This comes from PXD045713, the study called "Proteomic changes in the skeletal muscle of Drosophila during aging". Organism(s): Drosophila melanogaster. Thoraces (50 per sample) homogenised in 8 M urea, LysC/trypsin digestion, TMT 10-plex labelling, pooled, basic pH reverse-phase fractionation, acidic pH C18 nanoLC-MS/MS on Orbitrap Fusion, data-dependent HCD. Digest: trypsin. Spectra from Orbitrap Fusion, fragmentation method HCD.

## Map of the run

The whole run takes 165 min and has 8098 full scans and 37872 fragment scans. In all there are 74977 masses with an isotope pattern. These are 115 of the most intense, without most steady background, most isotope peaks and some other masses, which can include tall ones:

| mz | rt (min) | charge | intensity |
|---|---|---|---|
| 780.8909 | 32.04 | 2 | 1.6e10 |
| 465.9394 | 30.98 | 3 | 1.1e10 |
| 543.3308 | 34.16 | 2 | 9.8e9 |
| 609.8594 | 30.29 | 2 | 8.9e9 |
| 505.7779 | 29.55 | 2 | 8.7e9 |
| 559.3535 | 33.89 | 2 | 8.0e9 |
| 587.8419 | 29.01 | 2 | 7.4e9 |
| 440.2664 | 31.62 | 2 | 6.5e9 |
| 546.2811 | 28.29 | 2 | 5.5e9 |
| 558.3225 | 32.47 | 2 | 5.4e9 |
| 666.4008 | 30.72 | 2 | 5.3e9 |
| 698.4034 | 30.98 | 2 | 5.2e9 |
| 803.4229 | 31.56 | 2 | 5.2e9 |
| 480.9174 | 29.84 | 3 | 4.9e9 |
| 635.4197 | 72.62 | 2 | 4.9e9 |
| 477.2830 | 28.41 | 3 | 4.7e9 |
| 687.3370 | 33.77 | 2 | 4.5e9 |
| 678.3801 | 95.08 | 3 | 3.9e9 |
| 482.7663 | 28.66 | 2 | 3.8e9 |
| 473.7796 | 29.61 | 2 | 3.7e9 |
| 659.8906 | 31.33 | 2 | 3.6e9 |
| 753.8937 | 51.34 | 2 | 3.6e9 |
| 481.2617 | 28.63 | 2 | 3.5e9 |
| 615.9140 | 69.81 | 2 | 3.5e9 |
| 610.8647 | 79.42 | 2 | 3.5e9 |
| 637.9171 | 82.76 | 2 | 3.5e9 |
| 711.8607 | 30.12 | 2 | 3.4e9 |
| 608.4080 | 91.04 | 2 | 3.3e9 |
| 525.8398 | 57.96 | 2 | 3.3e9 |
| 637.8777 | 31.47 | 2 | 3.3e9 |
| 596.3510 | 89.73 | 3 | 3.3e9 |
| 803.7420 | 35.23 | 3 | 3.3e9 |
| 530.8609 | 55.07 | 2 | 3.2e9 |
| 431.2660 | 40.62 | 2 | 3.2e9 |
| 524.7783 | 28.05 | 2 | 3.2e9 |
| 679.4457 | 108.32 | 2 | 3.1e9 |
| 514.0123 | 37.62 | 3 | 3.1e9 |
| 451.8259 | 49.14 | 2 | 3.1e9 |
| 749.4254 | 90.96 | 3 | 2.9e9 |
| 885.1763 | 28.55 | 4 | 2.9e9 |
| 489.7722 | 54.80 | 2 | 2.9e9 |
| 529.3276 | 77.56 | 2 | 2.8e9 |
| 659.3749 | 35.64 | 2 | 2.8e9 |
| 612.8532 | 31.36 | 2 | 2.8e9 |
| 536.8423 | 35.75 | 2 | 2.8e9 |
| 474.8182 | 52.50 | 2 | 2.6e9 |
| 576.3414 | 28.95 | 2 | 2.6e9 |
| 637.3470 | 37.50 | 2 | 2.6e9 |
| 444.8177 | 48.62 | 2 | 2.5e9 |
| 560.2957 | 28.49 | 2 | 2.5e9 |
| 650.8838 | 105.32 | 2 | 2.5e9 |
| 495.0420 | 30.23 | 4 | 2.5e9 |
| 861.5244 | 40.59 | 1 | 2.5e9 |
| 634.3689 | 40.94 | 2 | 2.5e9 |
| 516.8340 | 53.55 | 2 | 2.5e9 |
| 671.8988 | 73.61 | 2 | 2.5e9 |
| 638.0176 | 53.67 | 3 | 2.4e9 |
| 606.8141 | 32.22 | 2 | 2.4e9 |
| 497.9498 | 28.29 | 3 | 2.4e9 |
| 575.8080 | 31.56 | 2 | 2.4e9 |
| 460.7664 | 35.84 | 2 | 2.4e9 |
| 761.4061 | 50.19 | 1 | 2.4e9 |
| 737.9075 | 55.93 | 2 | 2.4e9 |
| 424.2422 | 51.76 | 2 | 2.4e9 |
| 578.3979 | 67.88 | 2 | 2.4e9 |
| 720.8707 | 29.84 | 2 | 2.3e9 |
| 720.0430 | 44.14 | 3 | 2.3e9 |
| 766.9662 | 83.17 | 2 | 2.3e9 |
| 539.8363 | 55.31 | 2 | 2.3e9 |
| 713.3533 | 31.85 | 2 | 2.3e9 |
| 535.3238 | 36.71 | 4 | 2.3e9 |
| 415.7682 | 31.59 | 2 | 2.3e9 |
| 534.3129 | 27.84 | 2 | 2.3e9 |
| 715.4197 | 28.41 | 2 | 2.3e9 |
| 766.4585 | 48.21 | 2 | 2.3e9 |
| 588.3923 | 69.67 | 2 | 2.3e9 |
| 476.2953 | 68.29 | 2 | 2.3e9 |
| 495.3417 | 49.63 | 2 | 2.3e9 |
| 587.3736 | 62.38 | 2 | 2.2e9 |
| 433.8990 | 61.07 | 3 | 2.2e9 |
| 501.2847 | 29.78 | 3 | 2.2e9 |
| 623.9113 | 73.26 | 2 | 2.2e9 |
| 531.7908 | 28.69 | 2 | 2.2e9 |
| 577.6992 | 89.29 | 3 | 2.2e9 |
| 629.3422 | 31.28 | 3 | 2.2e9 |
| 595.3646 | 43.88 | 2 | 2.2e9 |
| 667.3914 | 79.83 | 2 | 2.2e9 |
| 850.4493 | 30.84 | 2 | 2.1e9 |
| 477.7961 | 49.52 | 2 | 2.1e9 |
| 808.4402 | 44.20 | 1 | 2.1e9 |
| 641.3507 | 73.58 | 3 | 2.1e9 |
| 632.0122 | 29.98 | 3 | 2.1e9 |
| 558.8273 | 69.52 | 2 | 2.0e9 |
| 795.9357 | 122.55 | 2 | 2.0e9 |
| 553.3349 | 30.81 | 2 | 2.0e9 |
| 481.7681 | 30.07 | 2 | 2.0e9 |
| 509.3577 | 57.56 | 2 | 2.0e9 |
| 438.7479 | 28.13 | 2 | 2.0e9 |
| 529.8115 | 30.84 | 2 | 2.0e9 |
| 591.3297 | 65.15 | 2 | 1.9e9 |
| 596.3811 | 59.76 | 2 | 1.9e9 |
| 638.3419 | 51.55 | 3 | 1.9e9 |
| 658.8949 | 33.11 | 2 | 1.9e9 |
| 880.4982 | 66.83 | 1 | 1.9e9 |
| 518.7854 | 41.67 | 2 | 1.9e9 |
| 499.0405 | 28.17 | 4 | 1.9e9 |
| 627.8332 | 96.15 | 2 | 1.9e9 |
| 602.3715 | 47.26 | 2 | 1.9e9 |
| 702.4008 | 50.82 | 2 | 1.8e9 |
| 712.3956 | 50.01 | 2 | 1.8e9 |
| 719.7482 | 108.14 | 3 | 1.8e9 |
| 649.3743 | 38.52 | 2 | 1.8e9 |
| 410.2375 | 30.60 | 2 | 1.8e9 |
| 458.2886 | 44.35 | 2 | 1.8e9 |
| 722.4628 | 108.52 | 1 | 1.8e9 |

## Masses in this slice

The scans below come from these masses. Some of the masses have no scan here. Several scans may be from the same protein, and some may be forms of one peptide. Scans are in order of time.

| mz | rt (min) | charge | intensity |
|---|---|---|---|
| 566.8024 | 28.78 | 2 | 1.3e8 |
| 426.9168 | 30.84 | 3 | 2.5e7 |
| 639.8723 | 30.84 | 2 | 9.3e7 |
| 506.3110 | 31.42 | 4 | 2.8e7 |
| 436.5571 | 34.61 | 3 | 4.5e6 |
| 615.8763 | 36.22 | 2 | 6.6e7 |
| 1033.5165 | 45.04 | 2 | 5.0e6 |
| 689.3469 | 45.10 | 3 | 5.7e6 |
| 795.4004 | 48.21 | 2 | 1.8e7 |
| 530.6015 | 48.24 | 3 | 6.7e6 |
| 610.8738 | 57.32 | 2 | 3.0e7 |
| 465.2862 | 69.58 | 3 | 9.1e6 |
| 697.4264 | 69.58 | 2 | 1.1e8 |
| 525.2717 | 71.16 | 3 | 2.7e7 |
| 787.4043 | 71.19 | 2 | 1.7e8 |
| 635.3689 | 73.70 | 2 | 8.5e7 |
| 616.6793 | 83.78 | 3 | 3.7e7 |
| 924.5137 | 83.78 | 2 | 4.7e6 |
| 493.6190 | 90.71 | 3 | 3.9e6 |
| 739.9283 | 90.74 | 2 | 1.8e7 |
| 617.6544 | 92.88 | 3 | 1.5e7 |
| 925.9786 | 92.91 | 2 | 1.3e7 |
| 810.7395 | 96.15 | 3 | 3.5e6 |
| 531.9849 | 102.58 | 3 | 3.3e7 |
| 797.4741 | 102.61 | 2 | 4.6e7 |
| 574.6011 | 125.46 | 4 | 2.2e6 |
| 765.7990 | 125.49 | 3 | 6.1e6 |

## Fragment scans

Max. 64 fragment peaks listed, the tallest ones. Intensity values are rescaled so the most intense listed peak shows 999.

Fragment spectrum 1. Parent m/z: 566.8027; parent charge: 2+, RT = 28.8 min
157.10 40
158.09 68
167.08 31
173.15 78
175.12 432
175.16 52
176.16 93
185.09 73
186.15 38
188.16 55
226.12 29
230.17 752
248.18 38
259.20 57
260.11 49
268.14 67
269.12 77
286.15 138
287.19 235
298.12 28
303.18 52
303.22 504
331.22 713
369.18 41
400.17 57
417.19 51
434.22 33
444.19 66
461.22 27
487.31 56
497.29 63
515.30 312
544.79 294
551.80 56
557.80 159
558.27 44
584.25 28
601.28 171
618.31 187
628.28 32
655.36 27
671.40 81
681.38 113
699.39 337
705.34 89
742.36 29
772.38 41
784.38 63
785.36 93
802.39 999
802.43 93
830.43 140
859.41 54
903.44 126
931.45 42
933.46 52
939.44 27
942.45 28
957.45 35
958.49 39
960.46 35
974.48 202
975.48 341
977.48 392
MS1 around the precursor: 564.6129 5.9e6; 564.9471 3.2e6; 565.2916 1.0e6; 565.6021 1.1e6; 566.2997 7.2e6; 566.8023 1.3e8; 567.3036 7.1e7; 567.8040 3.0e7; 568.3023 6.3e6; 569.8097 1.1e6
Ion assignments: 175.12 y1 +R; 303.18 y2 +Q; 434.22 y3 +M; 618.31 y5 +PS; 705.34 y6 +S; 802.39 y7 +P; 331.22 b1 +[TMT6plex]-T; 515.30 b3 +PS; 699.39 b5 +PS; 830.43 b6 +M; 958.49 b7 +Q; 158.09 y1-NH3; 286.15 y2-NH3; 417.19 y3-NH3; 601.28 y5-NH3; 784.38 y7-H2O; 785.36 y7-NH3; 497.29 b3-H2O; 681.38 b5-H2O; 303.22 a1; 487.31 a3; 671.40 a5; 802.43 a6; 557.80 prec-H2O^2+; 157.10 int PS-CO; 167.08 int PS-H2O; 185.09 int PS; 260.11 int MQ; 369.18 int PSPS; 444.19 int PSMQ; 628.28 int PSPSMQ; 230.17 whole tag
Putative IDs:
  [TMT6plex]-TPSPSMQR (0.99)
From: Uncharacterized protein, isoform G (CG6239, M9NE59)

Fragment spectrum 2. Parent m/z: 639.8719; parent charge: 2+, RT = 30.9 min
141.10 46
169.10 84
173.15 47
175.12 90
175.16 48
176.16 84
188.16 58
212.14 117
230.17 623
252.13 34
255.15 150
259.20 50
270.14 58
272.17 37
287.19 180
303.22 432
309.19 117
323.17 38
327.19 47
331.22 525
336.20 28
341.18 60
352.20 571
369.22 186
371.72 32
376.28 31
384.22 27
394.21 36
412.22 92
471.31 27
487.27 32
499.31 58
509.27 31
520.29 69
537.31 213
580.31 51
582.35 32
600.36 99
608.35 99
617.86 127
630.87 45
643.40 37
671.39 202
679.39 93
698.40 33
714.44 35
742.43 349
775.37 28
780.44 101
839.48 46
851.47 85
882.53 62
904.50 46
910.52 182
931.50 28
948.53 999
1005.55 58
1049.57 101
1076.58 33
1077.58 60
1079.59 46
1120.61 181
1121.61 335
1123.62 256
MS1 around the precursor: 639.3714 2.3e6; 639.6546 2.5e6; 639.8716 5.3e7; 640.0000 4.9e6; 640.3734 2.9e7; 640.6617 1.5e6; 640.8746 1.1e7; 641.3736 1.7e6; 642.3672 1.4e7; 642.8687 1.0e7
Ion assignments: 175.12 y1 +R; 272.17 y2 +P; 369.22 y3 +P; 537.31 y5 +PA; 608.35 y6 +A; 679.39 y7 +A; 780.44 y8 +T; 851.47 y9 +A; 948.53 y10 +P; 331.22 b1 +[TMT6plex]-T; 499.31 b3 +PA; 600.36 b4 +T; 671.39 b5 +A; 742.43 b6 +A; 839.48 b7 +P; 910.52 b8 +A; 255.15 y2-NH3; 352.20 y3-NH3; 520.29 y5-NH3; 931.50 y10-NH3; 582.35 b4-H2O; 303.22 a1; 471.31 a3; 643.40 a5; 714.44 a6; 882.53 a8; 630.87 prec-H2O^2+; 141.10 int PA-CO; 169.10 int PA; 252.13 int PAT-H2O; 270.14 int PAT; 341.18 int PATA; 412.22 int PATAA; 509.27 int PATAAP; 230.17 whole tag
Putative IDs:
  [TMT6plex]-TPATAAPAPPR (0.99)
From: Synapsin (Syn, Q24546)

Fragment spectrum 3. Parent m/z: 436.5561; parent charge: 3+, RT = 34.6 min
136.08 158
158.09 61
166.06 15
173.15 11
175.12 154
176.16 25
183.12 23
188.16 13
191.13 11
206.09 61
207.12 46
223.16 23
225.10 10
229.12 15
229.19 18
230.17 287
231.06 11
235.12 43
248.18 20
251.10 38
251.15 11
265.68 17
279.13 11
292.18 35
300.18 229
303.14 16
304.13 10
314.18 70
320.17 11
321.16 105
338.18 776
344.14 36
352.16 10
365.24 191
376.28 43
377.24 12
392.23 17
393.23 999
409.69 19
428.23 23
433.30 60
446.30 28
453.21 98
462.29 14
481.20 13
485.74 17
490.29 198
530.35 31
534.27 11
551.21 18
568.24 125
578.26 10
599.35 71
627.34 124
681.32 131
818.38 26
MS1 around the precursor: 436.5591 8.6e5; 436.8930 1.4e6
Ion assignments: 175.12 y1 +R; 338.18 y2 +Y; 453.21 y3 +D; 568.24 y4 +D; 681.32 y5 +I; 818.38 y6 +H; 409.69 y6^2+; 393.23 b1 +[TMT6plex]-Y; 490.29 b2 +P; 627.34 b3 +H; 314.18 b3^2+; 428.23 b5^2+ +ID; 485.74 b6^2+ +D; 158.09 y1-NH3; 320.17 y2-H2O; 321.16 y2-NH3; 551.21 y4-NH3; 365.24 a1; 462.29 a2; 599.35 a3; 207.12 int PH-CO; 223.16 int HI-CO; 229.12 int ID; 231.06 int DD; 235.12 int PH; 251.15 int HI; 344.14 int IDD; 481.20 int HIDD; 578.26 int PHIDD; 136.08 imm. Y; 230.17 whole tag
Putative IDs:
  [TMT6plex]-YPHIDDYR (0.99)
From: LD45860p (REG, Q9V3P3)

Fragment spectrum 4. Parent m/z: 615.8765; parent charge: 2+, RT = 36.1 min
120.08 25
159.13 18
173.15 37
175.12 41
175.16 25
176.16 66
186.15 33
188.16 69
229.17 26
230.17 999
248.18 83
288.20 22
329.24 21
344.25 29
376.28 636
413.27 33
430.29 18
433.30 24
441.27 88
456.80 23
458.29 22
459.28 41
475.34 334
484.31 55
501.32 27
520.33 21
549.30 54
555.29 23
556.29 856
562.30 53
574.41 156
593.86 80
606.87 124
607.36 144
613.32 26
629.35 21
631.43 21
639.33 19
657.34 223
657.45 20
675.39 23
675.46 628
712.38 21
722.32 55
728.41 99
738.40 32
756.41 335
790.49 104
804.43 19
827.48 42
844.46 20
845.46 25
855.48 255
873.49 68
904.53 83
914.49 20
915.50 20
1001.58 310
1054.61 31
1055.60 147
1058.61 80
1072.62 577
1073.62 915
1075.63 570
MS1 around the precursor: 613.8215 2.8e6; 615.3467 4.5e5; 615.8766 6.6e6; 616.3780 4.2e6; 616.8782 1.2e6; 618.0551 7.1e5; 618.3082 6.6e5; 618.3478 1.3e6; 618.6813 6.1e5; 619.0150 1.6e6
Ion assignments: 376.28 y1 +K[TMT6plex]; 475.34 y2 +V; 574.41 y3 +V; 675.46 y4 +T; 790.49 y5 +D; 904.53 y6 +N; 441.27 b2 +[TMT6plex]-PN; 556.29 b3 +D; 657.34 b4 +T; 756.41 b5 +V; 855.48 b6 +V; 657.45 y4-H2O; 639.33 b4-H2O; 738.40 b5-H2O; 413.27 a2; 629.35 a4; 728.41 a5; 827.48 a6; 606.87 prec-H2O^2+; 607.36 prec-NH3^2+; 230.17 whole tag
Putative IDs:
  [TMT6plex]-PNDTVVK[TMT6plex] (0.99)
From: LD45860p (REG, Q9V3P3)

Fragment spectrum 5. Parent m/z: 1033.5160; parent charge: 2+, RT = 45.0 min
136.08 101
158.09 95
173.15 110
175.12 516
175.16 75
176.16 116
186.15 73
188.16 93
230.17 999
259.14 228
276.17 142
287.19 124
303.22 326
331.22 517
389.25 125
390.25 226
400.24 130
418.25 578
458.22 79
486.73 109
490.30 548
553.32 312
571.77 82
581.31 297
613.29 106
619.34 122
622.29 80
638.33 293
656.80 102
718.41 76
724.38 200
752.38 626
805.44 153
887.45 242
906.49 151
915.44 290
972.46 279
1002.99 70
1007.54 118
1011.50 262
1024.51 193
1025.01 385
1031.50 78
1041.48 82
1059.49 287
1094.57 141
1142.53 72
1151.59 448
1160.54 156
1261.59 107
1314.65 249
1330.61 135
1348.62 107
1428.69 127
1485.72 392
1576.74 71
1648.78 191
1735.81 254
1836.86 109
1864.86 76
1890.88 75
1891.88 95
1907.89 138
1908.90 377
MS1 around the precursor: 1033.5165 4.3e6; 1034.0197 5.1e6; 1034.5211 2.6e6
Ion assignments: 175.12 y1 +R; 276.17 y2 +T; 389.25 y3 +I; 490.30 y4 +T; 619.34 y5 +E; 718.41 y6 +V; 805.44 y7 +S; 906.49 y8 +T; 1007.54 y9 +T; 1094.57 y10 +S; 1151.59 y11 +G; 1314.65 y12 +Y; 1428.69 y13 +N; 1485.72 y14 +G; 1648.78 y15 +Y; 1735.81 y16 +S; 331.22 b1 +[TMT6plex]-T; 418.25 b2 +S; 581.31 b3 +Y; 638.33 b4 +G; 752.38 b5 +N; 915.44 b6 +Y; 972.46 b7 +G; 1059.49 b8 +S; 1160.54 b9 +T; 1261.59 b10 +T; 1348.62 b11 +S; 1576.74 b13 +VE; 158.09 y1-NH3; 259.14 y2-NH3; 400.24 b2-H2O; 1041.48 b8-H2O; 1142.53 b9-H2O; 1330.61 b11-H2O; 303.22 a1; 390.25 a2; 553.32 a3; 724.38 a5; 887.45 a6; 1031.50 a8; 1024.51 prec-H2O^2+; 1025.01 prec-NH3^2+; 136.08 imm. Y; 230.17 whole tag
Putative IDs:
  [TMT6plex]-TSYGNYGSTTSVETITR (0.99)
From: Synapsin (Syn, Q24546)

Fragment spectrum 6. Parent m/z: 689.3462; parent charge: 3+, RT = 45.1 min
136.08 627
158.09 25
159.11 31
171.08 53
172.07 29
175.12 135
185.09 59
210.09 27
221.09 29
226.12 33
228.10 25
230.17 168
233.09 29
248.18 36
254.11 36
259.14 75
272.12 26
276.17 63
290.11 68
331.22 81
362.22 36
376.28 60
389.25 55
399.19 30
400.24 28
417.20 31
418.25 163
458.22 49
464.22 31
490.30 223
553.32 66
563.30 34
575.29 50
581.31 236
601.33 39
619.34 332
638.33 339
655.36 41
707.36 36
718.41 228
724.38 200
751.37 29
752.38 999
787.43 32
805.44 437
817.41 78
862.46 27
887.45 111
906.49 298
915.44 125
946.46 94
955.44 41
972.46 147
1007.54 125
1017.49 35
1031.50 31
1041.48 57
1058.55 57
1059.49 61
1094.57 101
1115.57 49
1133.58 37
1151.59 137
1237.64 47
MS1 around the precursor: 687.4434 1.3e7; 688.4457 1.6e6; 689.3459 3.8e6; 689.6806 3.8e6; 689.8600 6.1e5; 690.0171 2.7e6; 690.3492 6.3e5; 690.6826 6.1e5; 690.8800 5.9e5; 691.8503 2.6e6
The same neutral mass as scan 5, in a different charge state and at about the same time. The peaks in common include that scan's y4, y5, y6, y7, y8, y9, y10 and y11.
Ion assignments: 175.12 y1 +R; 276.17 y2 +T; 389.25 y3 +I; 490.30 y4 +T; 619.34 y5 +E; 718.41 y6 +V; 805.44 y7 +S; 906.49 y8 +T; 1007.54 y9 +T; 1094.57 y10 +S; 1151.59 y11 +G; 331.22 b1 +[TMT6plex]-T; 418.25 b2 +S; 581.31 b3 +Y; 638.33 b4 +G; 752.38 b5 +N; 915.44 b6 +Y; 972.46 b7 +G; 1059.49 b8 +S; 158.09 y1-NH3; 259.14 y2-NH3; 601.33 y5-H2O; 787.43 y7-H2O; 1133.58 y11-H2O; 400.24 b2-H2O; 563.30 b3-H2O; 955.44 b7-NH3; 1041.48 b8-H2O; 553.32 a3; 724.38 a5; 887.45 a6; 1031.50 a8; 172.07 int GN; 221.09 int YG; 417.20 int TSVE; 136.08 imm. Y; 230.17 whole tag
Putative IDs:
  [TMT6plex]-TSYGNYGSTTSVETITR (0.99)
From: Synapsin (Syn, Q24546)

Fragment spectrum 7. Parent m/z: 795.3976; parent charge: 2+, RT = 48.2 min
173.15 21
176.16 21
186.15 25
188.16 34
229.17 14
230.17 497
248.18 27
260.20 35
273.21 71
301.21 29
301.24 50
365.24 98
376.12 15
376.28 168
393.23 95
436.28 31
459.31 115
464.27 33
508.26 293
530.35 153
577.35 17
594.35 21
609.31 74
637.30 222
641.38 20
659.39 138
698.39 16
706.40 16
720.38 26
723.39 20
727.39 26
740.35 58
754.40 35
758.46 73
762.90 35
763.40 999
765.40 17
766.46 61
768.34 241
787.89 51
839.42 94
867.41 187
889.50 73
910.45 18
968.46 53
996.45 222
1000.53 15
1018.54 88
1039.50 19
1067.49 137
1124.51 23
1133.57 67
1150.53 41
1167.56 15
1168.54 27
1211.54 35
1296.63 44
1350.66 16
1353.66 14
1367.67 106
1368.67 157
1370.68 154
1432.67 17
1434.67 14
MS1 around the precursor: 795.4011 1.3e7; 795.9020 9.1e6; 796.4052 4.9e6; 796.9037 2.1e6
Ion assignments: 376.28 y1 +K[TMT6plex]; 594.35 y3 +AM[Oxidation]; 723.39 y4 +E; 393.23 b1 +[TMT6plex]-Y; 508.26 b2 +D; 637.30 b3 +E; 768.34 b4 +M; 867.41 b5 +V; 996.45 b6 +E; 1067.49 b7 +A; 459.31 y2-CH4SO; 530.35 y3-CH4SO; 659.39 y4-CH4SO; 758.46 y5-CH4SO; 889.50 y6-CH4SO; 1018.54 y7-CH4SO; 1133.57 y8-CH4SO; 1150.53 b8-CH4SO; 365.24 a1; 609.31 a3; 740.35 a4; 839.42 a5; 968.46 a6; 1039.50 a7; 763.40 prec-CH4SO^2+; 376.12 int DEM; 230.17 whole tag
Putative IDs:
  [TMT6plex]-YDEMVEAM[Oxidation]K[TMT6plex] (0.99)
From: 14-3-3 protein epsilon (14-3-3epsilon, P92177)

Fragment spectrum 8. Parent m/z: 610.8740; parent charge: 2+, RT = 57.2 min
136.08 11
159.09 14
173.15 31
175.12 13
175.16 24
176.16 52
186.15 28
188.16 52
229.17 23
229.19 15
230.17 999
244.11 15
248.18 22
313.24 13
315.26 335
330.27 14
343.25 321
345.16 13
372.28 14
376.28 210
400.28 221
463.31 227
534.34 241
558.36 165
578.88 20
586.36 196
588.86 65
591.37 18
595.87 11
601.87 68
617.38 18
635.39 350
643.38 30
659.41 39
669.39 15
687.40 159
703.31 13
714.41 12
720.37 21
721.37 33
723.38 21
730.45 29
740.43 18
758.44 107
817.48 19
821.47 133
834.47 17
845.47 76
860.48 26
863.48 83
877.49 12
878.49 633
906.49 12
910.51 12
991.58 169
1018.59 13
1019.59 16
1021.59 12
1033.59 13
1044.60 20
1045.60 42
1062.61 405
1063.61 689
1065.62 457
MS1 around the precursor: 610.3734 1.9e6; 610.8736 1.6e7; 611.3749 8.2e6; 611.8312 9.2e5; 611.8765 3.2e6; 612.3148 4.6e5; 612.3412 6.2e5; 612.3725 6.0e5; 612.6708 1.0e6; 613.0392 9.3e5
Ion assignments: 376.28 y1 +K[TMT6plex]; 463.31 y2 +S; 534.34 y3 +A; 635.39 y4 +T; 821.47 y5 +W; 878.49 y6 +G; 343.25 b1 +[TMT6plex]-I; 400.28 b2 +G; 586.36 b3 +W; 687.40 b4 +T; 758.44 b5 +A; 845.47 b6 +S; 617.38 y4-H2O; 860.48 y6-H2O; 669.39 b4-H2O; 740.43 b5-H2O; 315.26 a1; 372.28 a2; 558.36 a3; 659.41 a4; 730.45 a5; 817.48 a6; 601.87 prec-H2O^2+; 244.11 int GW; 345.16 int GWT; 159.09 imm. W; 230.17 whole tag
Putative IDs:
  [TMT6plex]-IGWTASK[TMT6plex] (0.99)
From: Angiotensin-converting enzyme (Ance-4-RA, E1NZB7)

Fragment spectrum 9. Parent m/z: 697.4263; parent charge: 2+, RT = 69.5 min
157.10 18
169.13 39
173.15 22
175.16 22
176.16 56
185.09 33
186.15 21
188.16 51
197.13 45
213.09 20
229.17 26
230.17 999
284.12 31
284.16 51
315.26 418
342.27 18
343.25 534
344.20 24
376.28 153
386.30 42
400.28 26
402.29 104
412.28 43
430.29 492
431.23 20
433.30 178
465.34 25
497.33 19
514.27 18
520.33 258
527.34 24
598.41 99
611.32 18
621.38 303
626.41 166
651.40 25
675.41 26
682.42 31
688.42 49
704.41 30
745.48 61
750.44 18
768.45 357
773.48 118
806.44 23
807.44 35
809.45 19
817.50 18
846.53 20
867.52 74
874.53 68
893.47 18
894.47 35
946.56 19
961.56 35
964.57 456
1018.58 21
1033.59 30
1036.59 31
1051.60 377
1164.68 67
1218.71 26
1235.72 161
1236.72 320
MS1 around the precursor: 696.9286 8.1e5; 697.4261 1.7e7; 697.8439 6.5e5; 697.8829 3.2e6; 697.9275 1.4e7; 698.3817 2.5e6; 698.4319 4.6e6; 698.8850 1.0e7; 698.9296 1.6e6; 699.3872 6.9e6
Ion assignments: 376.28 y1 +K[TMT6plex]; 433.30 y2 +G; 520.33 y3 +S; 621.38 y4 +T; 768.45 y5 +F; 867.52 y6 +V; 964.57 y7 +P; 1051.60 y8 +S; 343.25 b1 +[TMT6plex]-I; 430.29 b2 +S; 527.34 b3 +P; 626.41 b4 +V; 773.48 b5 +F; 874.53 b6 +T; 961.56 b7 +S; 1018.58 b8 +G; 750.44 y5-H2O; 946.56 y7-H2O; 1033.59 y8-H2O; 412.28 b2-H2O; 315.26 a1; 402.29 a2; 598.41 a4; 745.48 a5; 846.53 a6; 688.42 prec-H2O^2+; 157.10 int SP-CO; 169.13 int PV-CO; 185.09 int SP; 197.13 int PV; 284.16 int SPV; 344.20 int PVF; 431.23 int SPVF; 230.17 whole tag
Putative IDs:
  [TMT6plex]-ISPVFTSGK[TMT6plex] (0.99)
From: Probable cytochrome P450 6w1 (Cyp6w1, Q9V9L1)

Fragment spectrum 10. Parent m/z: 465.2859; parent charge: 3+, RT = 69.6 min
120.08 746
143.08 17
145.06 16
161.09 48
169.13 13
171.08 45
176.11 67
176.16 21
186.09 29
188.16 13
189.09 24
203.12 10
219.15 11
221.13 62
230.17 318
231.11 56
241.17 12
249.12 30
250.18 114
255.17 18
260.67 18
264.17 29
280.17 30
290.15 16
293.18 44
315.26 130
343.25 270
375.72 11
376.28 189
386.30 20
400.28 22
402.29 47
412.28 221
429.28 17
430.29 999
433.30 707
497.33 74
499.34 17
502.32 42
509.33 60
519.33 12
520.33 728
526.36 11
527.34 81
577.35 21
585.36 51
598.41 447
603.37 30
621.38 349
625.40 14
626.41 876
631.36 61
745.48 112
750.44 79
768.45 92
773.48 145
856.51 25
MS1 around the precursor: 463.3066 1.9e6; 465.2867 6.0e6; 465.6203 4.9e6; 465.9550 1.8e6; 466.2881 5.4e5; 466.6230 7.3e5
Same neutral mass as scan 9, at another charge and at about the same time. Recurring here: scan 9's b3, b4, b5, y1, y2, y3, y4 and y5.
Ion assignments: 376.28 y1 +K[TMT6plex]; 433.30 y2 +G; 520.33 y3 +S; 260.67 y3^2+; 621.38 y4 +T; 768.45 y5 +F; 343.25 b1 +[TMT6plex]-I; 430.29 b2 +S; 527.34 b3 +P; 626.41 b4 +V; 773.48 b5 +F; 502.32 y3-H2O; 603.37 y4-H2O; 750.44 y5-H2O; 375.72 y5-H2O^2+; 412.28 b2-H2O; 509.33 b3-H2O; 856.51 b6-H2O; 315.26 a1; 402.29 a2; 499.34 a3; 598.41 a4; 745.48 a5; 145.06 int SG; 161.09 int TS-CO; 171.08 int TS-H2O; 189.09 int TS; 221.13 int FT-CO; 231.11 int FT-H2O; 249.12 int FT; 120.08 imm. F; 230.17 whole tag
Putative IDs:
  [TMT6plex]-ISPVFTSGK[TMT6plex] (0.99)
From: Probable cytochrome P450 6w1 (Cyp6w1, Q9V9L1)

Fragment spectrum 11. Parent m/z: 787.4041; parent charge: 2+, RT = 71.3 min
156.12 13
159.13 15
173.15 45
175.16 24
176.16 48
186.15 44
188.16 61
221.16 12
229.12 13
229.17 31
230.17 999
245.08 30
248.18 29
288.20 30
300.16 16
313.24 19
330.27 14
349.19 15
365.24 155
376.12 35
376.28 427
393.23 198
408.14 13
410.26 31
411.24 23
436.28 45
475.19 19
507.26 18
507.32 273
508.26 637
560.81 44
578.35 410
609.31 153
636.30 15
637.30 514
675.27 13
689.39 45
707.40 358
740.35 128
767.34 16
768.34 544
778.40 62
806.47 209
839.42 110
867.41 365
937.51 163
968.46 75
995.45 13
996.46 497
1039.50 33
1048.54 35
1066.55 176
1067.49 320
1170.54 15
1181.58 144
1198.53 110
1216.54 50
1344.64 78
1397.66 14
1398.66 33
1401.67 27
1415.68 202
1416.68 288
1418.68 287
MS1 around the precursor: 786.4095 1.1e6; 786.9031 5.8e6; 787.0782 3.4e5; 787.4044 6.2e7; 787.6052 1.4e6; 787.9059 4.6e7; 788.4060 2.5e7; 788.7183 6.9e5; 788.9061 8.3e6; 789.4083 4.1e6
Relative to scan 7, this peptide measures about 15.99 Da lighter. The peaks in common include scan 7's b1, b2, b3, b4, b5, b6, b7 and y1. Moved by the same mass: that scan's y3 to 578.35, y4 to 707.40.
Ion assignments: 376.28 y1 +K[TMT6plex]; 507.32 y2 +M; 578.35 y3 +A; 707.40 y4 +E; 806.47 y5 +V; 937.51 y6 +M; 1066.55 y7 +E; 1181.58 y8 +D; 393.23 b1 +[TMT6plex]-Y; 508.26 b2 +D; 637.30 b3 +E; 768.34 b4 +M; 867.41 b5 +V; 996.46 b6 +E; 1067.49 b7 +A; 1198.53 b8 +M; 689.39 y4-H2O; 1048.54 y7-H2O; 365.24 a1; 609.31 a3; 740.35 a4; 839.42 a5; 968.46 a6; 1039.50 a7; 1170.54 a8; 778.40 prec-H2O^2+; 229.12 int VE; 245.08 int DE; 300.16 int VEA; 376.12 int DEM; 475.19 int DEMV; 230.17 whole tag
Putative IDs:
  [TMT6plex]-YDEMVEAMK[TMT6plex] (0.99)
From: 14-3-3 protein epsilon (14-3-3epsilon, P92177)

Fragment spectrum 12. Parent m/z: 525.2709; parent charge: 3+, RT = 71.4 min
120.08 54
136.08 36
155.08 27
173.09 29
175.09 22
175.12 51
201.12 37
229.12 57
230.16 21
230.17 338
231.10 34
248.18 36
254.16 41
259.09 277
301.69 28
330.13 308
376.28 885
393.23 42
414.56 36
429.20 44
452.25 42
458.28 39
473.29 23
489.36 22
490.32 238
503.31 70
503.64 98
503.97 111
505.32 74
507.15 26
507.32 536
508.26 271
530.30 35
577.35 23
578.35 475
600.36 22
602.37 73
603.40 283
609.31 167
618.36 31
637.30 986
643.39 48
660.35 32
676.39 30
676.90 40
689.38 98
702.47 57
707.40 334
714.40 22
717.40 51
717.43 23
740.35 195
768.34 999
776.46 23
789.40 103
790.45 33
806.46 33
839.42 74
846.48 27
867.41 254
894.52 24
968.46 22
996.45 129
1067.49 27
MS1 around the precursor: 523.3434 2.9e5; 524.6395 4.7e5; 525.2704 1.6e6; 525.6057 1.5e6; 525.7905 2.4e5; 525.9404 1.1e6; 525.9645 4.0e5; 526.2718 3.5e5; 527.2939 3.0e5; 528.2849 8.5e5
Same neutral mass as scan 11, at another charge and at about the same time. Shared peaks include that scan's b5, b6, b7, y1, y2, y3, y4 and y5.
Ion assignments: 376.28 y1 +K[TMT6plex]; 507.32 y2 +M; 254.16 y2^2+; 578.35 y3 +A; 707.40 y4 +E; 806.46 y5 +V; 393.23 b1 +[TMT6plex]-Y; 508.26 b2 +D; 637.30 b3 +E; 768.34 b4 +M; 867.41 b5 +V; 996.45 b6 +E; 1067.49 b7 +A; 689.38 y4-H2O; 609.31 a3; 740.35 a4; 839.42 a5; 968.46 a6; 201.12 int VE-CO; 229.12 int VE; 136.08 imm. Y; 230.17 whole tag
Putative IDs:
  [TMT6plex]-YDEMVEAMK[TMT6plex] (0.99)
From: 14-3-3 protein epsilon (14-3-3epsilon, P92177)

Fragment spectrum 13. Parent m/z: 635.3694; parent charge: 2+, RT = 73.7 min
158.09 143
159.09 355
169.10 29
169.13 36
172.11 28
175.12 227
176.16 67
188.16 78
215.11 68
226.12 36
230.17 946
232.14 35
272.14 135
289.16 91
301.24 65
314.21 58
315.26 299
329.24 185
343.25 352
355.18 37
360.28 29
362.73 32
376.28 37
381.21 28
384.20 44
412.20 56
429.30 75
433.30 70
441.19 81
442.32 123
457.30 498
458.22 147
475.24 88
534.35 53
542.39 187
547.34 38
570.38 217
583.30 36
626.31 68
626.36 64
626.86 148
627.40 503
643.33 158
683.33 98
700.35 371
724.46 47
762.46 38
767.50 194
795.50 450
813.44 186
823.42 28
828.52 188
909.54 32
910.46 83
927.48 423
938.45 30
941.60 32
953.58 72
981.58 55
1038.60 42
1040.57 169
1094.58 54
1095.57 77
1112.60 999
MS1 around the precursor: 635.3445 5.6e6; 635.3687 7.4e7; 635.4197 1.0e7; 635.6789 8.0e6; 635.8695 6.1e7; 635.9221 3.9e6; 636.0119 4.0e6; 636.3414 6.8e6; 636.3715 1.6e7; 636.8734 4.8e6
Ion assignments: 175.12 y1 +R; 232.14 y2 +G; 289.16 y3 +G; 475.24 y4 +W; 643.33 y6 +PA; 700.35 y7 +G; 813.44 y8 +L; 927.48 y9 +N; 343.25 b1 +[TMT6plex]-L; 457.30 b2 +N; 570.38 b3 +L; 627.40 b4 +G; 724.46 b5 +P; 795.50 b6 +A; 981.58 b7 +W; 1038.60 b8 +G; 158.09 y1-NH3; 215.11 y2-NH3; 272.14 y3-NH3; 458.22 y4-NH3; 626.31 y6-NH3; 683.33 y7-NH3; 910.46 y9-NH3; 315.26 a1; 429.30 a2; 542.39 a3; 767.50 a6; 953.58 a7; 626.36 prec-H2O^2+; 626.86 prec-NH3^2+; 169.10 int PA; 226.12 int GPA; 355.18 int PAW; 412.20 int GPAW; 159.09 imm. W; 230.17 whole tag
Putative IDs:
  [TMT6plex]-LNLGPAWGGR (0.99)
From: Accessory gland-specific peptide 70A (SP, P05623)

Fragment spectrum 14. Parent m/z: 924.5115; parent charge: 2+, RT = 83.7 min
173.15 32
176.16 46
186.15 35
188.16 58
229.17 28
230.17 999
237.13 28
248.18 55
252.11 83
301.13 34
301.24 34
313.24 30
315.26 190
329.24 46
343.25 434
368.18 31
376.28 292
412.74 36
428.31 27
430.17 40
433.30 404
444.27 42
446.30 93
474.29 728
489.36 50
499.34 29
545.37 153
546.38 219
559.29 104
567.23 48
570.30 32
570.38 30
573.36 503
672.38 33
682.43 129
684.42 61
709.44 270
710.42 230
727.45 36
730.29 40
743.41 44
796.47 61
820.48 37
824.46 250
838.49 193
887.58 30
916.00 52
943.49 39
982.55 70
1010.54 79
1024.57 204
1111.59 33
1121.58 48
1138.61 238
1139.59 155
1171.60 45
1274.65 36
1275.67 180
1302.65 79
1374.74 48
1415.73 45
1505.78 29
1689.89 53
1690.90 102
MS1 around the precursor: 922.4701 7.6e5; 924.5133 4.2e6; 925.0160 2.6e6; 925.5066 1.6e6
Ion assignments: 376.28 y1 +K[TMT6plex]; 433.30 y2 +G; 546.38 y3 +L; 709.44 y4 +Y; 838.49 y5 +E; 1024.57 y6 +W; 1138.61 y7 +N; 1275.67 y8 +H; 1374.74 y9 +V; 1505.78 y10 +M; 343.25 b1 +[TMT6plex]-L; 474.29 b2 +M; 573.36 b3 +V; 710.42 b4 +H; 824.46 b5 +N; 412.74 b5^2+; 1010.54 b6 +W; 1139.59 b7 +E; 570.30 b7^2+; 1302.65 b8 +Y; 1415.73 b9 +L; 820.48 y5-H2O; 1121.58 b7-H2O; 315.26 a1; 446.30 a2; 545.37 a3; 682.43 a4; 796.47 a5; 982.55 a6; 1111.59 a7; 1274.65 a8; 916.00 prec-NH3^2+; 237.13 int VH; 252.11 int HN; 301.13 int NW; 368.18 int MVH; 430.17 int NWE; 567.23 int HNWE; 230.17 whole tag
Putative IDs:
  [TMT6plex]-LMVHNWEYLGK[TMT6plex] (0.99)
From: V-type proton ATPase subunit H (VhaSFD, Q9V3J1)

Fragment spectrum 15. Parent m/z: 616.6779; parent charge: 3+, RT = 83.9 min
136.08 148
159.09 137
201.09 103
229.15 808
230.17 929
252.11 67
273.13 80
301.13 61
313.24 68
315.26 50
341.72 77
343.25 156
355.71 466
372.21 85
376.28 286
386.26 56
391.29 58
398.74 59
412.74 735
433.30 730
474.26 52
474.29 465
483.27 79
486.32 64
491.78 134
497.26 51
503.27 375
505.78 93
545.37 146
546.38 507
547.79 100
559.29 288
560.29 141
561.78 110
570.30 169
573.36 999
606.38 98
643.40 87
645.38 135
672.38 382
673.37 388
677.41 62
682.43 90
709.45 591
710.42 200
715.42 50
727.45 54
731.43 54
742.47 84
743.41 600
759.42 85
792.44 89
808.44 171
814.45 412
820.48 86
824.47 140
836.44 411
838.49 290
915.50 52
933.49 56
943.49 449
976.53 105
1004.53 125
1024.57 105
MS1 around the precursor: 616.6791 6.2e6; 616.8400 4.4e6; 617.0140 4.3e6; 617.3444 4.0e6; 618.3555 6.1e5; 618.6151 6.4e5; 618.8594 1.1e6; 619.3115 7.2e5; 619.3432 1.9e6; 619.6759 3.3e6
Same neutral mass as scan 14, at another charge and at about the same time. The peaks in common include scan 14's b5^2+, b7^2+, y1, y2, y3, y4, y5 and y6.
Ion assignments: 376.28 y1 +K[TMT6plex]; 433.30 y2 +G; 546.38 y3 +L; 709.45 y4 +Y; 838.49 y5 +E; 1024.57 y6 +W; 343.25 b1 +[TMT6plex]-L; 474.29 b2 +M; 573.36 b3 +V; 710.42 b4 +H; 355.71 b4^2+; 824.47 b5 +N; 412.74 b5^2+; 505.78 b6^2+ +W; 570.30 b7^2+ +E; 820.48 y5-H2O; 497.26 b6-NH3^2+; 561.78 b7-NH3^2+; 315.26 a1; 545.37 a3; 682.43 a4; 252.11 int HN; 273.13 int NW-CO; 301.13 int NW; 136.08 imm. Y; 159.09 imm. W; 230.17 whole tag
Putative IDs:
  [TMT6plex]-LMVHNWEYLGK[TMT6plex] (0.99)
From: V-type proton ATPase subunit H (VhaSFD, Q9V3J1)

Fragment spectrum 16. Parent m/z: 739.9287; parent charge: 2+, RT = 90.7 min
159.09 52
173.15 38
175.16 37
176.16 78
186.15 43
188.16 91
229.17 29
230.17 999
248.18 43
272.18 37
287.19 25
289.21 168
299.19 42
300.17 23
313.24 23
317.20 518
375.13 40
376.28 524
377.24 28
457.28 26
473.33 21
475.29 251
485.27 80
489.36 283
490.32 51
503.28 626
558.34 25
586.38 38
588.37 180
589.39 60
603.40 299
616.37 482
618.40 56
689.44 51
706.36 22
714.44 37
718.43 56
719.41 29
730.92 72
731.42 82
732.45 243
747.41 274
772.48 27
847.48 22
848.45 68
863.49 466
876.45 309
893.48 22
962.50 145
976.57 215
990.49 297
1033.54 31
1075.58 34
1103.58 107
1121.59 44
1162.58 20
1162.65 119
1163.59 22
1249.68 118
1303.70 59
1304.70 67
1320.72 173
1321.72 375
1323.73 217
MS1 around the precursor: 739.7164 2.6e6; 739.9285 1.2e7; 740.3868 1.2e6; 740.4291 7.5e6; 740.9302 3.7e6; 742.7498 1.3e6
Ion assignments: 376.28 y1 +K[TMT6plex]; 489.36 y2 +L; 603.40 y3 +N; 732.45 y4 +E; 863.49 y5 +M; 976.57 y6 +I; 1162.65 y7 +W; 317.20 b1 +[TMT6plex]-S; 503.28 b2 +W; 616.37 b3 +I; 747.41 b4 +M; 876.45 b5 +E; 990.49 b6 +N; 1103.58 b7 +L; 586.38 y3-NH3; 714.44 y4-H2O; 485.27 b2-H2O; 289.21 a1; 475.29 a2; 588.37 a3; 848.45 a5; 1075.58 a7; 730.92 prec-H2O^2+; 731.42 prec-NH3^2+; 272.18 int WI-CO; 300.17 int WI; 375.13 int MEN; 159.09 imm. W; 230.17 whole tag
Putative IDs:
  [TMT6plex]-SWIMENLK[TMT6plex] (0.99)
From: GH12395p (CG17837, Q95SN8)
Probably mixed in: [TMT6plex]-FLVEEDAEAM[Oxidation]M[Oxidation]AELK[TMT6plex]/3 at m/z 739.38, with 490.32 b2; 589.39 b3; 618.40 y3; 689.44 y4; 718.43 b4; 847.48 b5; 962.50 b6; 1033.54 b7; 1162.58 b8

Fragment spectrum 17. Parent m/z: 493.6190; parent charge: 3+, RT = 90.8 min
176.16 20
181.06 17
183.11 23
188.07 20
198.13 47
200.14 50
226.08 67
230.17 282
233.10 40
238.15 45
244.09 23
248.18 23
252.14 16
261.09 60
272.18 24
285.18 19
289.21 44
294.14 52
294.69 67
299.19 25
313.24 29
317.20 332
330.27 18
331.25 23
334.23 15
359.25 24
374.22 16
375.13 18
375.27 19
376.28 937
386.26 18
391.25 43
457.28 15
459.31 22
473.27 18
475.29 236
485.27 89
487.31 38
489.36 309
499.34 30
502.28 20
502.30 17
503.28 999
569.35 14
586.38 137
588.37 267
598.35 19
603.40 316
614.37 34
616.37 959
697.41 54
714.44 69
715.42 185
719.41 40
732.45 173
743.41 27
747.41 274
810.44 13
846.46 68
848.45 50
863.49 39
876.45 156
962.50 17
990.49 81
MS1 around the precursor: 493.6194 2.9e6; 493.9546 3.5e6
Same neutral mass as scan 16, at another charge and at about the same time. Shared peaks include scan 16's b4, b5, b6, y1, y2, y3, y4 and y5.
Ion assignments: 376.28 y1 +K[TMT6plex]; 489.36 y2 +L; 603.40 y3 +N; 732.45 y4 +E; 863.49 y5 +M; 317.20 b1 +[TMT6plex]-S; 503.28 b2 +W; 616.37 b3 +I; 747.41 b4 +M; 876.45 b5 +E; 990.49 b6 +N; 359.25 y1-NH3; 586.38 y3-NH3; 714.44 y4-H2O; 715.42 y4-NH3; 846.46 y5-NH3; 485.27 b2-H2O; 598.35 b3-H2O; 289.21 a1; 475.29 a2; 588.37 a3; 719.41 a4; 848.45 a5; 962.50 a6; 226.08 int EN-H2O; 233.10 int ME-CO; 244.09 int EN; 261.09 int ME; 375.13 int MEN; 230.17 whole tag
Putative IDs:
  [TMT6plex]-SWIMENLK[TMT6plex] (0.99)
From: GH12395p (CG17837, Q95SN8)

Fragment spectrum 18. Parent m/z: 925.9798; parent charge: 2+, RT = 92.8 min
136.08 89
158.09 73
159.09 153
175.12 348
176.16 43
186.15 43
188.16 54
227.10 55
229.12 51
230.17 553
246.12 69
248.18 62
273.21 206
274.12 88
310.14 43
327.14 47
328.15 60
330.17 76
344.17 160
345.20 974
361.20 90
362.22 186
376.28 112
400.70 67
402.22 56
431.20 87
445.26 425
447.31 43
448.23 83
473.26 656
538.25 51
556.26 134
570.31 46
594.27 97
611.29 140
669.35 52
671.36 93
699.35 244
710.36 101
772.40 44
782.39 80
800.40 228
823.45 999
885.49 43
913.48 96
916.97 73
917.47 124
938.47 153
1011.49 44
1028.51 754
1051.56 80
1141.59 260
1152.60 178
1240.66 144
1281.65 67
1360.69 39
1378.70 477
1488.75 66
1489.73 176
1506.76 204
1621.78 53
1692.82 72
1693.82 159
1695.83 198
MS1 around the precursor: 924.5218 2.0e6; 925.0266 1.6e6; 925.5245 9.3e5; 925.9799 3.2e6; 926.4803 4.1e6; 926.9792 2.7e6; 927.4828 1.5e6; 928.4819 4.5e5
Ion assignments: 175.12 y1 +R; 361.20 y2 +W; 448.23 y3 +S; 611.29 y4 +Y; 710.36 y5 +V; 823.45 y6 +L; 938.47 y7 +D; 1051.56 y8 +I; 1152.60 y9 +T; 1281.65 y10 +E; 1378.70 y11 +P; 1506.76 y12 +Q; 345.20 b1 +[TMT6plex]-D; 473.26 b2 +Q; 570.31 b3 +P; 699.35 b4 +E; 800.40 b5 +T; 913.48 b6 +I; 1028.51 b7 +D; 1141.59 b8 +L; 1240.66 b9 +V; 158.09 y1-NH3; 344.17 y2-NH3; 431.20 y3-NH3; 594.27 y4-NH3; 1360.69 y11-H2O; 1488.75 y12-H2O; 1489.73 y12-NH3; 782.39 b5-H2O; 1011.49 b7-NH3; 445.26 a2; 671.36 a4; 772.40 a5; 885.49 a6; 916.97 prec-H2O^2+; 917.47 prec-NH3^2+; 227.10 int PE; 229.12 int ID; 246.12 int SW-CO; 274.12 int SW; 310.14 int PET-H2O; 328.15 int PET; 330.17 int TID; 556.26 int PETID; 669.35 int PETIDL; 136.08 imm. Y; 159.09 imm. W; 230.17 whole tag
Putative IDs:
  [TMT6plex]-DQPETIDLVYSWR (0.99)
From: alpha-glucosidase (Mal-A5, Q5U124)

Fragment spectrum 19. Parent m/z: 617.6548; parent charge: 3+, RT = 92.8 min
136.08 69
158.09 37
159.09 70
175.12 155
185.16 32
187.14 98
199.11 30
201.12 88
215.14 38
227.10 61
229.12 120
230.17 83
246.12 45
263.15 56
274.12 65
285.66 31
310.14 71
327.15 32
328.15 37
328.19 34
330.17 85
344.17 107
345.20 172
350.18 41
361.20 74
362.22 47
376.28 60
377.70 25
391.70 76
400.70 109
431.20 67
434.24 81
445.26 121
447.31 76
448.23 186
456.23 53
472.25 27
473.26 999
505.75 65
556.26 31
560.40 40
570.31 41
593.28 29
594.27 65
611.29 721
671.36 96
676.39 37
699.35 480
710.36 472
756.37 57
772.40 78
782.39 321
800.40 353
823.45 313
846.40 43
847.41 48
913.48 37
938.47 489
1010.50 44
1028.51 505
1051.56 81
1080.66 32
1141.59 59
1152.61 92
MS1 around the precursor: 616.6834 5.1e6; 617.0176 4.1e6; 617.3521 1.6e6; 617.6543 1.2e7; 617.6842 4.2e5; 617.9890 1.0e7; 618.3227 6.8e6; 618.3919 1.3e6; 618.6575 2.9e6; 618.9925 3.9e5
Same neutral mass as scan 18, at another charge and at about the same time. The peaks in common include scan 18's y2, y3, y4, y5, y6, y7, y8 and y9.
Ion assignments: 175.12 y1 +R; 361.20 y2 +W; 448.23 y3 +S; 611.29 y4 +Y; 710.36 y5 +V; 823.45 y6 +L; 938.47 y7 +D; 1051.56 y8 +I; 1152.61 y9 +T; 345.20 b1 +[TMT6plex]-D; 473.26 b2 +Q; 570.31 b3 +P; 699.35 b4 +E; 800.40 b5 +T; 913.48 b6 +I; 1028.51 b7 +D; 1141.59 b8 +L; 158.09 y1-NH3; 344.17 y2-NH3; 431.20 y3-NH3; 593.28 y4-H2O; 594.27 y4-NH3; 456.23 b2-NH3; 782.39 b5-H2O; 1010.50 b7-H2O; 445.26 a2; 671.36 a4; 772.40 a5; 187.14 int TI-CO; 199.11 int PE-CO; 201.12 int ID-CO; 215.14 int TI; 227.10 int PE; 229.12 int ID; 246.12 int SW-CO; 274.12 int SW; 310.14 int PET-H2O; 328.15 int PET; 328.19 int DLV; 330.17 int TID; 556.26 int PETID; 136.08 imm. Y; 159.09 imm. W; 230.17 whole tag
Putative IDs:
  [TMT6plex]-DQPETIDLVYSWR (0.99)
From: alpha-glucosidase (Mal-A5, Q5U124)

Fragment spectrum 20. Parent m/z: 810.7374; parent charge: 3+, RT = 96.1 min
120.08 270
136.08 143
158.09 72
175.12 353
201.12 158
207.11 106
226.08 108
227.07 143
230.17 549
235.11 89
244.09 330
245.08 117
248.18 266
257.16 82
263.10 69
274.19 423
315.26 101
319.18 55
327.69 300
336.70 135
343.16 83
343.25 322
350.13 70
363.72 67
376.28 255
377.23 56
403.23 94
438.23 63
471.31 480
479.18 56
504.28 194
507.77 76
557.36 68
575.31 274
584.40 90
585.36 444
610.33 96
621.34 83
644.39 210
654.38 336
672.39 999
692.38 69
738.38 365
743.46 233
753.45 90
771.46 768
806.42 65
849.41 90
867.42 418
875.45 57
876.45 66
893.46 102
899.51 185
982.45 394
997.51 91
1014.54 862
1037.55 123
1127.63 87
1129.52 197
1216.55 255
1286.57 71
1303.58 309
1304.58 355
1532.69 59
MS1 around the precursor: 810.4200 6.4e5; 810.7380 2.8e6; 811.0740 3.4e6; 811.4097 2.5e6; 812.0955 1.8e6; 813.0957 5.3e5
Ion assignments: 175.12 y1 +R; 274.19 y2 +V; 403.23 y3 +E; 504.28 y4 +T; 575.31 y5 +A; 738.38 y6 +Y; 867.42 y7 +E; 982.45 y8 +D; 1129.52 y9 +F; 1216.55 y10 +S; 1303.58 y11 +S; 343.25 b1 +[TMT6plex]-L; 471.31 b2 +Q; 585.36 b3 +N; 672.39 b4 +S; 771.46 b5 +V; 899.51 b6 +Q; 1014.54 b7 +D; 1127.63 b8 +L; 158.09 y1-NH3; 257.16 y2-NH3; 849.41 y7-H2O; 654.38 b4-H2O; 753.45 b5-H2O; 997.51 b7-NH3; 315.26 a1; 557.36 a3; 644.39 a4; 743.46 a5; 201.12 int LS; 207.11 int SF-CO; 227.07 int DE-H2O; 235.11 int SF; 244.09 int QD; 245.08 int DE; 263.10 int FD; 343.16 int VQD; 350.13 int SFD; 479.18 int SFDE; 120.08 imm. F; 136.08 imm. Y; 230.17 whole tag; 1304.58 y11 M+1
Putative IDs:
  [TMT6plex]-LQNSVQDLSSFDEYATEVR (0.99)
From: V-type proton ATPase subunit H (VhaSFD, Q9V3J1)

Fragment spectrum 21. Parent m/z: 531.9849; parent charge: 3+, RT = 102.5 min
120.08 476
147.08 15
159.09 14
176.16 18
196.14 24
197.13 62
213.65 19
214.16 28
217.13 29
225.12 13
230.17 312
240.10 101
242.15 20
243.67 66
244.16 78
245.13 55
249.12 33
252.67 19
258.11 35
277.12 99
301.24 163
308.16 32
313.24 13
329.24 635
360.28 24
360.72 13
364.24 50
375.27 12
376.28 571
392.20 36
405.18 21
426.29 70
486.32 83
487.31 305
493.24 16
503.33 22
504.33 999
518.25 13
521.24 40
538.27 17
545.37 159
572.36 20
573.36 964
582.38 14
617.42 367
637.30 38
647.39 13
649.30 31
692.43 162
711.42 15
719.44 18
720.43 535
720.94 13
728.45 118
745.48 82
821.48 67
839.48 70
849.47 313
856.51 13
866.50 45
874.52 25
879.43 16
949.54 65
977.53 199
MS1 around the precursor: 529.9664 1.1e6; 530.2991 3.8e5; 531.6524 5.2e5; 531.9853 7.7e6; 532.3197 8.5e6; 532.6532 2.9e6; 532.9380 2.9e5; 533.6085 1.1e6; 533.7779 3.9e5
Ion assignments: 376.28 y1 +K[TMT6plex]; 504.33 y2 +Q; 252.67 y2^2+; 617.42 y3 +I; 745.48 y4 +Q; 874.52 y5 +E; 329.24 b1 +[TMT6plex]-V; 426.29 b2 +P; 573.36 b3 +F; 720.43 b4 +F; 849.47 b5 +E; 977.53 b6 +Q; 486.32 y2-H2O; 487.31 y2-NH3; 244.16 y2-NH3^2+; 728.45 y4-NH3; 856.51 y5-H2O; 301.24 a1; 545.37 a3; 692.43 a4; 821.48 a5; 949.54 a6; 214.16 int QI-CO; 217.13 int PF-CO; 240.10 int EQ-H2O; 242.15 int QI; 245.13 int PF; 249.12 int FE-CO; 258.11 int EQ; 277.12 int FE; 392.20 int PFF; 405.18 int FEQ; 521.24 int PFFE; 649.30 int PFFEQ; 120.08 imm. F; 230.17 whole tag
Putative IDs:
  [TMT6plex]-VPFFEQIQK[TMT6plex] (0.99)
From: Probable cytochrome P450 6w1 (Cyp6w1, Q9V9L1)

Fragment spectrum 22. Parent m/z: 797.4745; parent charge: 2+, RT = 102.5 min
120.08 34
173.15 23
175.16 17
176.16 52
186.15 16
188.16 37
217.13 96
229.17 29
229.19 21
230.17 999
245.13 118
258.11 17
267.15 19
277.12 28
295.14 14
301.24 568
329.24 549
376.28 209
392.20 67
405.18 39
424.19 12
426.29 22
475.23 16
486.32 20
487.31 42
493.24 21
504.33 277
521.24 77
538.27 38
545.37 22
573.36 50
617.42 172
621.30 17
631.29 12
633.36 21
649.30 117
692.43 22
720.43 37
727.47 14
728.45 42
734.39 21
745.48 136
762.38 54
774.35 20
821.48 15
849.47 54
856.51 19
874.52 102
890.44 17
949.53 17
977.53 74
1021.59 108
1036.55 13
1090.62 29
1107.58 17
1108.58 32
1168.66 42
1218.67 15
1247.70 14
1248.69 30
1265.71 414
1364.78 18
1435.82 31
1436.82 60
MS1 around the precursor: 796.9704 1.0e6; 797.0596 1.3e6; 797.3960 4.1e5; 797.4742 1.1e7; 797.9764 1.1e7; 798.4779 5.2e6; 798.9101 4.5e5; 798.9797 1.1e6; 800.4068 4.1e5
The same neutral mass as scan 21, at another charge and at about the same time. Shared peaks include scan 21's b4, b5, b6, y1, y2, y3, y4 and y5.
Ion assignments: 376.28 y1 +K[TMT6plex]; 504.33 y2 +Q; 617.42 y3 +I; 745.48 y4 +Q; 874.52 y5 +E; 1021.59 y6 +F; 1168.66 y7 +F; 1265.71 y8 +P; 633.36 y8^2+; 329.24 b1 +[TMT6plex]-V; 426.29 b2 +P; 573.36 b3 +F; 720.43 b4 +F; 849.47 b5 +E; 977.53 b6 +Q; 1090.62 b7 +I; 1218.67 b8 +Q; 486.32 y2-H2O; 487.31 y2-NH3; 727.47 y4-H2O; 728.45 y4-NH3; 856.51 y5-H2O; 1247.70 y8-H2O; 1248.69 y8-NH3; 301.24 a1; 545.37 a3; 692.43 a4; 821.48 a5; 949.53 a6; 217.13 int PF-CO; 245.13 int PF; 258.11 int EQ; 267.15 int FF-CO; 277.12 int FE; 295.14 int FF; 392.20 int PFF; 405.18 int FEQ; 424.19 int FFE; 521.24 int PFFE; 649.30 int PFFEQ; 762.38 int PFFEQI; 120.08 imm. F; 230.17 whole tag
Putative IDs:
  [TMT6plex]-VPFFEQIQK[TMT6plex] (0.99)
From: Probable cytochrome P450 6w1 (Cyp6w1, Q9V9L1)

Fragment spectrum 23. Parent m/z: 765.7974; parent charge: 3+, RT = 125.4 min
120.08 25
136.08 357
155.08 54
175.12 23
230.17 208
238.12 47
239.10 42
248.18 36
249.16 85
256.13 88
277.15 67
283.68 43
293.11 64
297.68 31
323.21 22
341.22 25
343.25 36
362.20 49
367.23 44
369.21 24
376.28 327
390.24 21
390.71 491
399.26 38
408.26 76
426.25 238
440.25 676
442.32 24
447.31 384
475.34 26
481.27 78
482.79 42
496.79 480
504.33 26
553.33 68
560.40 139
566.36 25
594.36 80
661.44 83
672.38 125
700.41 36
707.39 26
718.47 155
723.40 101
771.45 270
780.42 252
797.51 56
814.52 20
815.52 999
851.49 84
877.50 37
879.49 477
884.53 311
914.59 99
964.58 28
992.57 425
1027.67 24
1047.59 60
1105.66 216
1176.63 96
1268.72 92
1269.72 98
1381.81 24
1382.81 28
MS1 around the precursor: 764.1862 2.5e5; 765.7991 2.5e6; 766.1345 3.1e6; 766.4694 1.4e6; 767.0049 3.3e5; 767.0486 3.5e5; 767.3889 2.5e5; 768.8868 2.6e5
Ion assignments: 376.28 y1 +K[TMT6plex]; 447.31 y2 +A; 560.40 y3 +L; 661.44 y4 +T; 718.47 y5 +G; 815.52 y6 +P; 408.26 y6^2+; 914.59 y7 +V; 1027.67 y8 +I; 367.23 b1 +[TMT6plex]-H; 481.27 b2 +N; 594.36 b3 +I; 297.68 b3^2+; 723.40 b4 +E; 362.20 b4^2+; 780.42 b5 +G; 390.71 b5^2+; 879.49 b6 +V; 440.25 b6^2+; 992.57 b7 +L; 496.79 b7^2+; 1105.66 b8 +I; 553.33 b8^2+; 1268.72 b9 +Y; 1381.81 b10 +I; 797.51 y6-H2O; 399.26 y6-H2O^2+; 566.36 a3; 851.49 a6; 964.58 a7; 155.08 int PG; 238.12 int PGT-H2O; 249.16 int IY-CO; 256.13 int PGT; 277.15 int IY; 369.21 int PGTL; 390.24 int LIY; 136.08 imm. Y; 230.17 whole tag; 1269.72 b9 M+1; 1382.81 b10 M+1
Putative IDs:
  [TMT6plex]-HNIEGVLIYIVPGTLAK[TMT6plex] (0.99)
From: Glycosaminoglycan xylosylkinase homolog (CG3631, Q95T10)

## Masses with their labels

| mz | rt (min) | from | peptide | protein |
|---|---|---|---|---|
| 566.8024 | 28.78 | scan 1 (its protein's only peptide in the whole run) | [TMT6plex]-TPSPSMQR | Uncharacterized protein, isoform G (M9NE59) (rests on one peptide) |
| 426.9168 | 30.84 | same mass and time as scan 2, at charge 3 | [TMT6plex]-TPATAAPAPPR | Syn |
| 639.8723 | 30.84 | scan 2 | [TMT6plex]-TPATAAPAPPR | Syn |
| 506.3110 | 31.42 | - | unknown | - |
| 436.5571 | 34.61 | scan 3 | [TMT6plex]-YPHIDDYR | REG |
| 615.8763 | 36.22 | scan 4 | [TMT6plex]-PNDTVVK[TMT6plex] | REG |
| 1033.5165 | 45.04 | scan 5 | [TMT6plex]-TSYGNYGSTTSVETITR | Syn |
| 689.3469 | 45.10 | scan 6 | [TMT6plex]-TSYGNYGSTTSVETITR | Syn |
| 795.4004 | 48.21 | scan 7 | [TMT6plex]-YDEMVEAM[Oxidation]K[TMT6plex] | 14-3-3epsilon |
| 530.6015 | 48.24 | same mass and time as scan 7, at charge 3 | [TMT6plex]-YDEMVEAM[Oxidation]K[TMT6plex] | 14-3-3epsilon |
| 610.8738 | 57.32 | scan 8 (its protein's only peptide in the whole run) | [TMT6plex]-IGWTASK[TMT6plex] | Ance-4-RA (rests on one peptide) |
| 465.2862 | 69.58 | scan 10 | [TMT6plex]-ISPVFTSGK[TMT6plex] | Cyp6w1 |
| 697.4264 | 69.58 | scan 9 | [TMT6plex]-ISPVFTSGK[TMT6plex] | Cyp6w1 |
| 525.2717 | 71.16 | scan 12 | [TMT6plex]-YDEMVEAMK[TMT6plex] | 14-3-3epsilon |
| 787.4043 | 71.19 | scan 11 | [TMT6plex]-YDEMVEAMK[TMT6plex] | 14-3-3epsilon |
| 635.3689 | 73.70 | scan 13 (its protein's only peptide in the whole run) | [TMT6plex]-LNLGPAWGGR | SP (rests on one peptide) |
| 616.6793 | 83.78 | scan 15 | [TMT6plex]-LMVHNWEYLGK[TMT6plex] | VhaSFD |
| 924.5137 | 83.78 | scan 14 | [TMT6plex]-LMVHNWEYLGK[TMT6plex] | VhaSFD |
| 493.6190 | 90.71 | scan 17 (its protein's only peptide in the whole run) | [TMT6plex]-SWIMENLK[TMT6plex] | GH12395p (Q95SN8) (rests on one peptide) |
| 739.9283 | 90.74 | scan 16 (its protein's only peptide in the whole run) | [TMT6plex]-SWIMENLK[TMT6plex] | GH12395p (Q95SN8) (rests on one peptide) |
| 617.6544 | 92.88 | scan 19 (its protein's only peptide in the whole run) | [TMT6plex]-DQPETIDLVYSWR | Mal-A5 (rests on one peptide) |
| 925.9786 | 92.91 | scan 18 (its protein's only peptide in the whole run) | [TMT6plex]-DQPETIDLVYSWR | Mal-A5 (rests on one peptide) |
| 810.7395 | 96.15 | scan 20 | [TMT6plex]-LQNSVQDLSSFDEYATEVR | VhaSFD |
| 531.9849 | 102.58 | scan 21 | [TMT6plex]-VPFFEQIQK[TMT6plex] | Cyp6w1 |
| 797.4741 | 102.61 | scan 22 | [TMT6plex]-VPFFEQIQK[TMT6plex] | Cyp6w1 |
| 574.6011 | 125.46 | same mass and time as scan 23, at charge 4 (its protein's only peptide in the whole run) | [TMT6plex]-HNIEGVLIYIVPGTLAK[TMT6plex] | CG3631 (rests on one peptide) |
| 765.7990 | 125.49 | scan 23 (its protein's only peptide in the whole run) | [TMT6plex]-HNIEGVLIYIVPGTLAK[TMT6plex] | CG3631 (rests on one peptide) |

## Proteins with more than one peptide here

- Scans 2, 5 and 6: 2 peptides of Synapsin (Syn, Q24546). These scans cover residues 70-80 and 777-793 of its 1025 residues.
- Scans 3 and 4: 2 peptides of LD45860p (REG, Q9V3P3). These scans cover residues 2-8 and 187-194 of its 245 residues.
- Scans 9, 10, 21 and 22: 2 peptides of Probable cytochrome P450 6w1 (Cyp6w1, Q9V9L1). These scans cover residues 50-58 and 134-142 of its 514 residues.
- Scans 14, 15 and 20: 2 peptides of V-type proton ATPase subunit H (VhaSFD, Q9V3J1). These scans cover residues 321-339 and 438-448 of its 468 residues.